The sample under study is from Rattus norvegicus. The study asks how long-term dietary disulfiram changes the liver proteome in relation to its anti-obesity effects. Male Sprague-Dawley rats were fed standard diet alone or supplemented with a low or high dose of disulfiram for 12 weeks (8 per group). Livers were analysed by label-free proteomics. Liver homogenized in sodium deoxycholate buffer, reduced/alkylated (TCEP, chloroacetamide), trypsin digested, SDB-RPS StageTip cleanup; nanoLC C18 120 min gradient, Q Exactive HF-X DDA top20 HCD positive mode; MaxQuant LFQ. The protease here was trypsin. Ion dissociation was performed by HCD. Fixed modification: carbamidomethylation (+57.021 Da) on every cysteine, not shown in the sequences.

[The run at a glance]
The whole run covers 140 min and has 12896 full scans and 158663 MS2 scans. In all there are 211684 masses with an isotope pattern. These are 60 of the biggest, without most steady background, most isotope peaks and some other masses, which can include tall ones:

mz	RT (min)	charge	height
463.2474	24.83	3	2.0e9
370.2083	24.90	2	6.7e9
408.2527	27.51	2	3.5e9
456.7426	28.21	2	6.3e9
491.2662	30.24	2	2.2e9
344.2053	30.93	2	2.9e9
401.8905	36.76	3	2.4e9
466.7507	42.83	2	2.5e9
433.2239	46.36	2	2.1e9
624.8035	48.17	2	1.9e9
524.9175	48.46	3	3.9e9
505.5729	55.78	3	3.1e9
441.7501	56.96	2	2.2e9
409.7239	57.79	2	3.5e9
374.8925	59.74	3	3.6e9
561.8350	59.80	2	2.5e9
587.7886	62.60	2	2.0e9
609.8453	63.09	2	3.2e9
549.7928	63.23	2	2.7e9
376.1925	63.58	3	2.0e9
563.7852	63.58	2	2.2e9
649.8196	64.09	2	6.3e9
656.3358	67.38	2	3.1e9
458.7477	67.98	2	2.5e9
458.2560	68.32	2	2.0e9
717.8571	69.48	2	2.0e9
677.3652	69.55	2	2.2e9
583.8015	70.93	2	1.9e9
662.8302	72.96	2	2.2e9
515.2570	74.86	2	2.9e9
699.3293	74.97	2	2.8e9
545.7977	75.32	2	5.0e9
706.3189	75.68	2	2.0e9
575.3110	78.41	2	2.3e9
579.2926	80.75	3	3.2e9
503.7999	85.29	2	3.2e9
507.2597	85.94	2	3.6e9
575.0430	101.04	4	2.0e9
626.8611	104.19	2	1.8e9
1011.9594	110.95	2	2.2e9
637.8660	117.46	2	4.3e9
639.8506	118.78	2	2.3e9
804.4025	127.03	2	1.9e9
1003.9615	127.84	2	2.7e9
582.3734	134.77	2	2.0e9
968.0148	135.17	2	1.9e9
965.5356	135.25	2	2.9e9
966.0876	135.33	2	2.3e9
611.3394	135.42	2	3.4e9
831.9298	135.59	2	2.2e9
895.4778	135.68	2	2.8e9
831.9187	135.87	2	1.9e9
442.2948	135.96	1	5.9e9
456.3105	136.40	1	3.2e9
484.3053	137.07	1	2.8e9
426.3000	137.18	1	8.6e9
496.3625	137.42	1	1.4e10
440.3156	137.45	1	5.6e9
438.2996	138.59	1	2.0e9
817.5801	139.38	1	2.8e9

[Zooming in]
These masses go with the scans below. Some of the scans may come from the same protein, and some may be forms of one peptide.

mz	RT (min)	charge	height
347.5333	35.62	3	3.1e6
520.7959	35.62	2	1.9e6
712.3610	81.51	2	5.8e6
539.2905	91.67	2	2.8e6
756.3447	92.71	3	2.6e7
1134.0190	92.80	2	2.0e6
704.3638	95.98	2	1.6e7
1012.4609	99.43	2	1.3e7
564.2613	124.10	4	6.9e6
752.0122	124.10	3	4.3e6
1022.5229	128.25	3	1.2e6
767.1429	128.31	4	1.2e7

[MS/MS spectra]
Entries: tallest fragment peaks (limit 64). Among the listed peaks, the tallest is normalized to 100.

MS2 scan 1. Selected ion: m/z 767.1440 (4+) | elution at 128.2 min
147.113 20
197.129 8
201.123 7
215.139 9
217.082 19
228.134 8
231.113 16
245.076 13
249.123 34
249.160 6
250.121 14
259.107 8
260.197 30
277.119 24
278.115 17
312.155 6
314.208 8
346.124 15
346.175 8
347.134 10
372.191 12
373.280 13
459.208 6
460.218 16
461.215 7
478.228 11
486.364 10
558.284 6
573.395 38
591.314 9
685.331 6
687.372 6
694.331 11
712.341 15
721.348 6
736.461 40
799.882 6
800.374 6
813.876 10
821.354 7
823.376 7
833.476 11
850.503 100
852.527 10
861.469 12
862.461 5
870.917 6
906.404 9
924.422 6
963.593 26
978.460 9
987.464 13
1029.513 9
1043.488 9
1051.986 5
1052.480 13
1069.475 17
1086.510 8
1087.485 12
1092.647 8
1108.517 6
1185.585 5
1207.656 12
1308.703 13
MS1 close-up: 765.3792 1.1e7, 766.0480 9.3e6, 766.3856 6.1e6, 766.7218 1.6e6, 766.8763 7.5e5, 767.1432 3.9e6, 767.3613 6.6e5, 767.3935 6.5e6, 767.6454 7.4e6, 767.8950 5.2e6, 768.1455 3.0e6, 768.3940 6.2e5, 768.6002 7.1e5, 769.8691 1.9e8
Interpreted peaks: 147.113 is y1 +K, 260.197 is y2 +L, 373.280 is y3 +I, 486.364 is y4 +L, 573.395 is y5 +S, 736.461 is y6 +Y, 850.503 is y7 +N, 963.593 is y8 +I, 1207.656 is y10 +DE, 1308.703 is y11 +T, 277.119 is b2 +EF, 712.341 is b6, 924.422 is b8 +PD, 1087.485 is b9 +Y, 987.464 is b17++, 1051.986 is b18++ +E, 833.476 is y7-NH3, 259.107 is b2-H2O, 372.191 is b3-H2O, 694.331 is b6-H2O, 906.404 is b8-H2O, 1069.475 is b9-H2O, 813.876 is b14-H2O++, 870.917 is b15-NH3++, 978.460 is b17-H2O++, 249.123 is a2, 197.129 is int(IT-H2O), 201.123 is int(SL), 215.139 is int(IT), 217.082 is int(TD), 228.134 is int(IN), 245.076 is int(DE), 278.115 is int(NY), 314.208 is int(VIT), 346.124 is int(TDE), 459.208 is int(ITDE), 478.228 is int(INYS), 1052.480 is b18++ M+1
Best candidate: EFIANHPDYKQDSVITDEINYSLILK, probability 0.99

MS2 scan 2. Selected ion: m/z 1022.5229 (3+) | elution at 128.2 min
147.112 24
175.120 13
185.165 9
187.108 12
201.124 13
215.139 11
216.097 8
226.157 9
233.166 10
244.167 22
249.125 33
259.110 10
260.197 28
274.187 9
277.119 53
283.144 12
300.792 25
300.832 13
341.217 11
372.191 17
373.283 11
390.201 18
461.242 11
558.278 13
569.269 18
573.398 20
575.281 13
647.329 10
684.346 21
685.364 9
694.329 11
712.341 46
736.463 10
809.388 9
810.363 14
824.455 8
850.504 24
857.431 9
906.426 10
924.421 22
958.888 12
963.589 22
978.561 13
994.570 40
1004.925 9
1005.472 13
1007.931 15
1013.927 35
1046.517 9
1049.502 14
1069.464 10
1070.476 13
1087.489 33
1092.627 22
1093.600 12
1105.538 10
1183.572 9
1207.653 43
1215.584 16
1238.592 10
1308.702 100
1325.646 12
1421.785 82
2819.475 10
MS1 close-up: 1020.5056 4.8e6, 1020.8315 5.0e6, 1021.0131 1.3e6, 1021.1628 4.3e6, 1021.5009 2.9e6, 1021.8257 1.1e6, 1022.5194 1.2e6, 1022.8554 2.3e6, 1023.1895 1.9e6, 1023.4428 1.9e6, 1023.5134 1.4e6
The same neutral mass as scan 1, in a different charge state and at about the same time. Recurring here: that scan's y2, y3, y5, y6, y7, y8, y10 and y11.
Interpreted peaks: 147.112 is y1 +K, 260.197 is y2 +L, 373.283 is y3 +I, 573.398 is y5 +SL, 736.463 is y6 +Y, 850.504 is y7 +N, 963.589 is y8 +I, 1092.627 is y9 +E, 1207.653 is y10 +D, 1308.702 is y11 +T, 1421.785 is y12 +I, 277.119 is b2 +EF, 390.201 is b3 +I, 461.242 is b4 +A, 575.281 is b5 +N, 712.341 is b6 +H, 809.388 is b7 +P, 924.421 is b8 +D, 1087.489 is b9 +Y, 1215.584 is b10 +K, 259.110 is b2-H2O, 372.191 is b3-H2O, 694.329 is b6-H2O, 906.426 is b8-H2O, 1069.464 is b9-H2O, 1325.646 is b11-H2O, 249.125 is a2, 684.346 is a6, 187.108 is int(SV), 201.124 is int(SL), 215.139 is int(IT)
Best candidate: EFIANHPDYKQDSVITDEINYSLILK, probability 0.99

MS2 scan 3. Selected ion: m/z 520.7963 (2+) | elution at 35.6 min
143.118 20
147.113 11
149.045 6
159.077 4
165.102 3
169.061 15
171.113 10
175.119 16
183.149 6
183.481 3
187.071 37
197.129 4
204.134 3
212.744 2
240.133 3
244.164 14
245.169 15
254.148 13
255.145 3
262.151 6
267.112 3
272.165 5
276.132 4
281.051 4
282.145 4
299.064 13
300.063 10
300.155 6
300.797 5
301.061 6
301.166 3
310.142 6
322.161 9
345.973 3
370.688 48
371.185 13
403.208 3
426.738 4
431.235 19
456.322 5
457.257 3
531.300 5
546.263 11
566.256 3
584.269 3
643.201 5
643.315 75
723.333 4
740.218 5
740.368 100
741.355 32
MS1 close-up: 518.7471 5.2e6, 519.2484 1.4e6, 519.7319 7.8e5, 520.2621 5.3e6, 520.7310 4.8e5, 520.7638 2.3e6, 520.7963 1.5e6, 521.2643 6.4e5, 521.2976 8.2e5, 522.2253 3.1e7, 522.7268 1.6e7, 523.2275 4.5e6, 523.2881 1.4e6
Interpreted peaks: 175.119 is y1 +R, 403.208 is y3 +NN, 531.300 is y4 +K, 171.113 is b2 +GL, 300.155 is b3 +E, 426.738 is y7-H2O++, 282.145 is b3-H2O, 143.118 is a2
Best candidate: GLEPLKNNR, probability 0.90
Likely co-fragmented peptide: EGIPPDQQR (2+, m/z 520.26): 187.071 is b2, 431.235 is y3, 546.263 is y4, 643.315 is y5, 740.368 is y6

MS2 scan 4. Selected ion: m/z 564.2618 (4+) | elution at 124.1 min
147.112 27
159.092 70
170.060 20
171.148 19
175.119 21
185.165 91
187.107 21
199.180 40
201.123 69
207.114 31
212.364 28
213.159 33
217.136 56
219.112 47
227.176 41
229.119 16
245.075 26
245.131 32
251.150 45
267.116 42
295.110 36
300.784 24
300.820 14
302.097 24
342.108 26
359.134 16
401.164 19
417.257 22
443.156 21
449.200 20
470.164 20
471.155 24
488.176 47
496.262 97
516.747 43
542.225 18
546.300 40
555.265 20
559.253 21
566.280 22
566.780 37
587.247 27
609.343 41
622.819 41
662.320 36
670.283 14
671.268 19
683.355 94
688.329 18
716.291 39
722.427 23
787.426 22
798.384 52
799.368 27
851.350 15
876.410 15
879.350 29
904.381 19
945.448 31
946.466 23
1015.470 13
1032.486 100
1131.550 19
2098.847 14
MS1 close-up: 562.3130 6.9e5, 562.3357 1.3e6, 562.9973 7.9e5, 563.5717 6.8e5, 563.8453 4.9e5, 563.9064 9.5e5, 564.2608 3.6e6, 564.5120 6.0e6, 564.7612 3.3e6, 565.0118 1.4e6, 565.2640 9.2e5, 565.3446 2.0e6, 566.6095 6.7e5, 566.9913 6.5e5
Interpreted peaks: 147.112 is y1 +K, 417.257 is y3 +NR, 546.300 is y4 +E, 683.355 is y5 +H, 798.384 is y6 +D, 945.448 is y7 +F, 1032.486 is y8 +S, 516.747 is y8++, 1131.550 is y9 +V, 566.280 is y9++, 622.819 is y10++ +L, 359.134 is b3 +WGD, 488.176 is b4 +E, 587.247 is b5 +V, 716.291 is b6 +E, 879.350 is b7 +Y, 1015.470 is y8-NH3, 470.164 is b4-H2O, 559.253 is a5, 851.350 is a7, 302.097 is int(GDE), 401.164 is int(GDEV), 449.200 is int(VSFD), 159.092 is imm. W
Best candidate: WGDEVEYMLVSFDHENRK, probability 0.99

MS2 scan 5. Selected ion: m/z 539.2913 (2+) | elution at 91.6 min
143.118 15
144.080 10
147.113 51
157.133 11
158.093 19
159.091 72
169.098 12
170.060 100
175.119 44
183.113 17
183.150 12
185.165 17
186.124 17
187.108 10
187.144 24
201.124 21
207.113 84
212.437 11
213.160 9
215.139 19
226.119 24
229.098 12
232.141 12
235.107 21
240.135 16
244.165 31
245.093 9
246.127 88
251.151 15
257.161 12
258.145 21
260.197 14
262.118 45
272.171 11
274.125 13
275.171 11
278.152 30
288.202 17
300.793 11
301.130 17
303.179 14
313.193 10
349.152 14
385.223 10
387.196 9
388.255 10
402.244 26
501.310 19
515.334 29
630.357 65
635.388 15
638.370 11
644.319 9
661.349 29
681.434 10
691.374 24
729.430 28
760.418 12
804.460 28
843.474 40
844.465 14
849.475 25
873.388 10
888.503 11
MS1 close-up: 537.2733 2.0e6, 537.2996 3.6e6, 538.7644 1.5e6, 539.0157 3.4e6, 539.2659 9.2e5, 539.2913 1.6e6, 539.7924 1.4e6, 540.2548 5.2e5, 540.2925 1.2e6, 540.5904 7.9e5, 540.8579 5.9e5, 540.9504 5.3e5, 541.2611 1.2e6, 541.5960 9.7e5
Interpreted peaks: 175.119 is y1 +R, 232.141 is y2 +G, 303.179 is y3 +A, 402.244 is y4 +V, 515.334 is y5 +L, 630.357 is y6 +D, 729.430 is y7 +V, 843.474 is y8 +N, 235.107 is b2 +SF, 349.152 is b3 +N, 158.093 is y1-NH3, 385.223 is y4-NH3, 207.113 is a2
Best candidate: SFNVDLVAGR, probability 0.90

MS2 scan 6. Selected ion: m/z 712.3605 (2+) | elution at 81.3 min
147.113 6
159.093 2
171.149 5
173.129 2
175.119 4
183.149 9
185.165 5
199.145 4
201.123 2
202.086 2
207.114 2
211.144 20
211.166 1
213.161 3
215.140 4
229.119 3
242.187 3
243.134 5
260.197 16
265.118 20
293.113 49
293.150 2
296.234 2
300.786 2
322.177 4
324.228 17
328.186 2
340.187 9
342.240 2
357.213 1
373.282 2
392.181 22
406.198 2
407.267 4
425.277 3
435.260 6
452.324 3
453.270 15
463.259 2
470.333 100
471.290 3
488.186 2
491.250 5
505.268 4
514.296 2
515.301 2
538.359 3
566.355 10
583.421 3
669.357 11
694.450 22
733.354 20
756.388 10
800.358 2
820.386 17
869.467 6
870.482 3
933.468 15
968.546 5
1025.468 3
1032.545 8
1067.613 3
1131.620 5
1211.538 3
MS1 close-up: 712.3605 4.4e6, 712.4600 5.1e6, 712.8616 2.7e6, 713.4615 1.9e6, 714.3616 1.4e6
Interpreted peaks: 147.113 is y1 +K, 733.354 is y7, 820.386 is y8 +S, 933.468 is y9 +L, 1032.545 is y10 +V, 293.113 is b2 +YE, 392.181 is b3 +V, 491.250 is b4 +V, 357.213 is y3-H2O, 669.357 is y7-CH4SO, 756.388 is y8-CH4SO, 869.467 is y9-CH4SO, 968.546 is y10-CH4SO, 1067.613 is y11-CH4SO, 265.118 is a2, 328.186 is int(EVV)
Best candidate: YEVVLSPGM[Oxidation]GEVK, probability 0.99

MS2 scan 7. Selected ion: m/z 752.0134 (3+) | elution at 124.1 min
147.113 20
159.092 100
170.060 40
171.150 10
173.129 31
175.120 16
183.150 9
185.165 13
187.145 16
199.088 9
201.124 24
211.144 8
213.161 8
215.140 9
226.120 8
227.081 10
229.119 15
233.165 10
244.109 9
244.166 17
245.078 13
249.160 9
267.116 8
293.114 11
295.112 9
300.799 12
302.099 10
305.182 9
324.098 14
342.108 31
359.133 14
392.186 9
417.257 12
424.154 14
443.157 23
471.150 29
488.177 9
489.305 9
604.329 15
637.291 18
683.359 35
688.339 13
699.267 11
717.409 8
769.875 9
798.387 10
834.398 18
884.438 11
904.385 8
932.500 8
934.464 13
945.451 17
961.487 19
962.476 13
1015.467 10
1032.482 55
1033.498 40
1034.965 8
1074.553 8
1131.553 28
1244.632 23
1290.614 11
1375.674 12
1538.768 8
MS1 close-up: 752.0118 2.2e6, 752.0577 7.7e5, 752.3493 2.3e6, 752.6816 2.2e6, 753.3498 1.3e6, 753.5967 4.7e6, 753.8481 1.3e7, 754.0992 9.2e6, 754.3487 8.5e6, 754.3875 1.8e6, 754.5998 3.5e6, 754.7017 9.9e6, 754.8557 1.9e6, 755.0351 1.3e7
Same neutral mass as scan 4, in a different charge state and at about the same time. The peaks in common include that scan's b4, y1, y3, y5, y6, y7, y8 and y9.
Interpreted peaks: 147.113 is y1 +K, 417.257 is y3 +NR, 683.359 is y5 +HE, 798.387 is y6 +D, 945.451 is y7 +F, 1032.482 is y8 +S, 1131.553 is y9 +V, 1244.632 is y10 +L, 1375.674 is y11 +M, 688.339 is y11++, 769.875 is y12++ +Y, 834.398 is y13++ +E, 244.109 is b2 +WG, 359.133 is b3 +D, 488.177 is b4 +E, 1015.467 is y8-NH3, 302.099 is int(GDE), 424.154 is int(EYM), 159.092 is imm. W
Best candidate: WGDEVEYMLVSFDHENRK, probability 0.99

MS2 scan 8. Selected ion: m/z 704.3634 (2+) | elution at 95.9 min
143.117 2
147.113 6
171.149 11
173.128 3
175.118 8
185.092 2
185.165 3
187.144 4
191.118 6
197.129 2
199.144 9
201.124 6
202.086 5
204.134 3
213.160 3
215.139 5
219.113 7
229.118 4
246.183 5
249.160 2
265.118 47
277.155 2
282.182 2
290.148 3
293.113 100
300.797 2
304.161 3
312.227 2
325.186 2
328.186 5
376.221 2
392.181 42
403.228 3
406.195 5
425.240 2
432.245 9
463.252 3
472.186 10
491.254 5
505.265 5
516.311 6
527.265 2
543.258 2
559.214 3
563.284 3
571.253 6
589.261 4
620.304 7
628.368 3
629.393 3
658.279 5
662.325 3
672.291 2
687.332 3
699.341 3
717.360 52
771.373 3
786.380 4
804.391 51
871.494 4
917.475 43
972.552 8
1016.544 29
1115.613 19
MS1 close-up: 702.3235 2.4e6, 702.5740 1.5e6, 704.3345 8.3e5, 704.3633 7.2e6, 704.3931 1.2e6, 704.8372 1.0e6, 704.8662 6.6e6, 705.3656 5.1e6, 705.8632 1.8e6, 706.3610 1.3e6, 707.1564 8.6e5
Against scan 6, the neutral mass is about 15.99 Da lighter. Shared peaks include scan 6's b2, b3, b4 and y1. Moved by the same mass: that scan's y7 to 717.360, y8 to 804.391, y9 to 917.475, y10 to 1016.544.
Interpreted peaks: 147.113 is y1 +K, 246.183 is y2 +V, 432.245 is y4 +GE, 563.284 is y5 +M, 620.304 is y6 +G, 717.360 is y7 +P, 804.391 is y8 +S, 917.475 is y9 +L, 1016.544 is y10 +V, 1115.613 is y11 +V, 293.113 is b2 +YE, 392.181 is b3 +V, 491.254 is b4 +V, 786.380 is y8-H2O, 265.118 is a2, 463.252 is a4, 171.149 is int(VV-CO), 173.128 is int(LS-CO), 185.092 is int(SP), 185.165 is int(VL-CO), 199.144 is int(VV), 201.124 is int(LS), 213.160 is int(VL), 229.118 is int(EV), 312.227 is int(VVL), 328.186 is int(EVV), 472.186 is int(PGMGE), 571.253 is int(PGMGEV)
Best candidate: YEVVLSPGMGEVK, probability 0.99
Likely co-fragmented peptide: AFAM[Oxidation]TNQILVER (2+, m/z 704.87): 175.118 is y1, 219.113 is b2, 290.148 is b3, 304.161 is y2, 403.228 is y3, 516.311 is y4, 871.494 is y7, 972.552 is y8

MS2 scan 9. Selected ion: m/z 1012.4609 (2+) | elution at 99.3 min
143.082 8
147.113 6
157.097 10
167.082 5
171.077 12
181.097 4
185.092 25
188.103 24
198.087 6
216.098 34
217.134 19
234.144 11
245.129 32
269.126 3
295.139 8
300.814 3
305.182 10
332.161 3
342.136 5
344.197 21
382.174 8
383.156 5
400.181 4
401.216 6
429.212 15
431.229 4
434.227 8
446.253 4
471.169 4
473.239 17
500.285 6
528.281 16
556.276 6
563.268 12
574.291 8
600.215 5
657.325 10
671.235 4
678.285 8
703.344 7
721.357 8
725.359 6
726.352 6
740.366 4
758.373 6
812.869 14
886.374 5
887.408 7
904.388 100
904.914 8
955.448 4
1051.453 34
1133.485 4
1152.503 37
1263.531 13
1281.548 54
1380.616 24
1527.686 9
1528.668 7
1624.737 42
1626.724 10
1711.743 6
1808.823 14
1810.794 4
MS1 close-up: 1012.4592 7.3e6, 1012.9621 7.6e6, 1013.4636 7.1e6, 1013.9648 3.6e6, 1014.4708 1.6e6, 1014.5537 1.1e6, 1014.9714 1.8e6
Interpreted peaks: 147.113 is y1 +K, 234.144 is y2 +S, 305.182 is y3 +A, 434.227 is y4 +E, 563.268 is y5 +E, 904.388 is y8 +PED, 1051.453 is y9 +F, 1152.503 is y10 +T, 1281.548 is y11 +E, 1380.616 is y12 +V, 1527.686 is y13 +F, 1624.737 is y14 +P, 812.869 is y14++, 1808.823 is y16 +PS, 904.914 is y16++, 216.098 is b2 +NT, 400.181 is b4 +PS, 886.374 is y8-H2O, 1263.531 is y11-H2O, 198.087 is b2-H2O, 295.139 is b3-H2O, 382.174 is b4-H2O, 383.156 is b4-NH3, 725.359 is b7-H2O, 726.352 is b7-NH3, 188.103 is a2, 157.097 is int(PS-CO), 167.082 is int(PS-H2O), 185.092 is int(PS), 217.134 is int(PF-CO), 245.129 is int(PF), 332.161 is int(SPF), 344.197 is int(PFV), 429.212 is int(PSPF), 431.229 is int(SPFV), 471.169 is int(PEDE), 473.239 is int(PFVE), 528.281 is int(PSPFV), 600.215 is int(PEDEE), 657.325 is int(PSPFVE), 721.357 is int(PFVETF)
Best candidate: NTPSPFVETFPEDEEASK, probability 0.99

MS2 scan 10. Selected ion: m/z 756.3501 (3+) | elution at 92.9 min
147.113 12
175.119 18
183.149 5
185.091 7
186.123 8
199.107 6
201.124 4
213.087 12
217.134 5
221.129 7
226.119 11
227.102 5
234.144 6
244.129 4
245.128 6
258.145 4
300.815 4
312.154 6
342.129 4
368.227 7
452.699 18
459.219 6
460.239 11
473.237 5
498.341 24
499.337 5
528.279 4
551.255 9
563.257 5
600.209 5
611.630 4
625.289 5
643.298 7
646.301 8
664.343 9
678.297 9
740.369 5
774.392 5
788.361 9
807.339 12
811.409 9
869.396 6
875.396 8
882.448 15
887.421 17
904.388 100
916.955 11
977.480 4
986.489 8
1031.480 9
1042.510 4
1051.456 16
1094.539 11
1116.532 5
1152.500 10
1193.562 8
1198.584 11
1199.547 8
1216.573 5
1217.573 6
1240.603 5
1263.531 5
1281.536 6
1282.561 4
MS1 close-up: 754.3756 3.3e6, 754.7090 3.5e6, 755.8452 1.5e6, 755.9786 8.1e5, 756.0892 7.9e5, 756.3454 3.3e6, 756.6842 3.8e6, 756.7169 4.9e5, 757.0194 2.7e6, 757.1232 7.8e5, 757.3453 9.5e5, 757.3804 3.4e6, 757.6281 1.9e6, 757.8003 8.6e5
Against scan 9, this peptide measures about 243.12 Da heavier. The peaks in common include scan 9's y1, y2, y5, y8, y9, y10 and y11. Shifted by that mass: scan 9's b2 to 459.219 (b4 here), b4 to 643.298 (b6 here).
Interpreted peaks: 147.113 is y1 +K, 234.144 is y2 +S, 563.257 is y5 +EEA, 678.297 is y6 +D, 807.339 is y7 +E, 904.388 is y8 +P, 452.699 is y8++, 1051.456 is y9 +F, 1152.500 is y10 +T, 1281.536 is y11 +E, 244.129 is b2 +DK, 459.219 is b4 +NT, 643.298 is b6 +PS, 740.369 is b7 +P, 887.421 is b8 +F, 986.489 is b9 +V, 1216.573 is b11 +ET, 1263.531 is y11-H2O, 226.119 is b2-H2O, 227.102 is b2-NH3, 625.289 is b6-H2O, 1198.584 is b11-H2O, 1199.547 is b11-NH3, 185.091 is int(PS), 199.107 is int(TP), 217.134 is int(PF-CO), 245.128 is int(PF), 342.129 is int(PED), 473.237 is int(PFVE), 528.279 is int(PSPFV), 600.209 is int(PEDEE), 1217.573 is b11 M+1
Best candidate: DKNTPSPFVETFPEDEEASK, probability 0.99
Likely co-fragmented peptide: GGAEVHIFAPDVPQMHVIDHTKGEPSEK (4+, m/z 757.13): 460.239 is y4, 551.255 is b6, 646.301 is y6, 664.343 is b7, 811.409 is b8, 882.448 is b9

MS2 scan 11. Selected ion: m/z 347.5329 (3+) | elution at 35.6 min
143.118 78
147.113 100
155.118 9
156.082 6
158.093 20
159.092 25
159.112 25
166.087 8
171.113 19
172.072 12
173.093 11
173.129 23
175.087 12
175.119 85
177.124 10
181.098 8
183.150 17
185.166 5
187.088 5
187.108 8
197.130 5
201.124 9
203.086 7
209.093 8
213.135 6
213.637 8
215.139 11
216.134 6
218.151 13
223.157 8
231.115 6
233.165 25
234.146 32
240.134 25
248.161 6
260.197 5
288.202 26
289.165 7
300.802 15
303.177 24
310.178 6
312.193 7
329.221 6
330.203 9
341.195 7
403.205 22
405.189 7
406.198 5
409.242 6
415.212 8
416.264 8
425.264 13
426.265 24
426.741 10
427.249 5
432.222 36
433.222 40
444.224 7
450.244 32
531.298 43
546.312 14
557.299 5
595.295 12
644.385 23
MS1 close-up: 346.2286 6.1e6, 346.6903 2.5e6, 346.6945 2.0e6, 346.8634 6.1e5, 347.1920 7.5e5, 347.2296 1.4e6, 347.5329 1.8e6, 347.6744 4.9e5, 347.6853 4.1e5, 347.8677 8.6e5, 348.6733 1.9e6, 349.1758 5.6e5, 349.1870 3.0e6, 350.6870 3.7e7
Same neutral mass as scan 3, at another charge and at about the same time. The peaks in common include scan 3's b2, y1, y3 and y4.
Interpreted peaks: 175.119 is y1 +R, 289.165 is y2 +N, 403.205 is y3 +N, 531.298 is y4 +K, 644.385 is y5 +L, 171.113 is b2 +GL, 158.093 is y1-NH3, 426.741 is y7-H2O++, 143.118 is a2
Best candidate: GLEPLKNNR, probability 0.99

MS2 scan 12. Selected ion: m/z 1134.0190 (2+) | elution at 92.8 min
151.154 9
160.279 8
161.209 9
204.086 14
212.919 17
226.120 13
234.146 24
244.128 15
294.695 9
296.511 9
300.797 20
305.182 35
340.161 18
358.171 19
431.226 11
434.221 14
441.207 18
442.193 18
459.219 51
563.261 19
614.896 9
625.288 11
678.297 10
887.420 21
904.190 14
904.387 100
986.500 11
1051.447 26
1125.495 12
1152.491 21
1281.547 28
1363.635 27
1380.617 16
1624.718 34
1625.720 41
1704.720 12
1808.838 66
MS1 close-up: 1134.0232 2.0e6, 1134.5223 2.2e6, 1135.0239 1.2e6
Same neutral mass as scan 10, in a different charge state and at about the same time. Recurring here: scan 10's b9, y2, y5, y6, y8, y9, y10 and y11.
Interpreted peaks: 234.146 is y2 +SK, 305.182 is y3 +A, 434.221 is y4 +E, 563.261 is y5 +E, 678.297 is y6 +D, 904.387 is y8 +PE, 1051.447 is y9 +F, 1152.491 is y10 +T, 1281.547 is y11 +E, 1380.617 is y12 +V, 1624.718 is y14 +PF, 1808.838 is y16 +PS, 244.128 is b2 +DK, 358.171 is b3 +N, 459.219 is b4 +T, 887.420 is b8, 986.500 is b9 +V, 1363.635 is b12 +ETF, 226.120 is b2-H2O, 340.161 is b3-H2O, 441.207 is b4-H2O, 442.193 is b4-NH3, 625.288 is b6-H2O, 431.226 is a4, 1125.495 is precursor-NH3++, 1625.720 is y14 M+1
Best candidate: DKNTPSPFVETFPEDEEASK, probability 0.99

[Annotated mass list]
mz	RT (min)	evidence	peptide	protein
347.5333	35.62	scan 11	GLEPLKNNR	Gclc
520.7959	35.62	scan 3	GLEPLKNNR	Gclc
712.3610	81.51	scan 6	YEVVLSPGM[Oxidation]GEVK	Cyp27a1
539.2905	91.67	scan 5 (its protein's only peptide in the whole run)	SFNVDLVAGR	Lgals8 (rests on one peptide)
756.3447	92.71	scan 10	DKNTPSPFVETFPEDEEASK	Gclc
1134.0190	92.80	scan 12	DKNTPSPFVETFPEDEEASK	Gclc
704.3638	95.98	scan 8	YEVVLSPGMGEVK	Cyp27a1
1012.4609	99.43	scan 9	NTPSPFVETFPEDEEASK	Gclc
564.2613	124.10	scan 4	WGDEVEYMLVSFDHENRK	Gclc
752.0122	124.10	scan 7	WGDEVEYMLVSFDHENRK	Gclc
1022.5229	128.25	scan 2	EFIANHPDYKQDSVITDEINYSLILK	Gclc
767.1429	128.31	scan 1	EFIANHPDYKQDSVITDEINYSLILK	Gclc

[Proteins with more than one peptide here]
- Scans 1, 2, 3, 4, 7, 9, 10, 11 and 12: 5 peptides of Glutamate--cysteine ligase catalytic subunit (Gclc, P19468). These scans cover residues 47-64, 210-229, 313-321 and 579-604 of its 637 residues.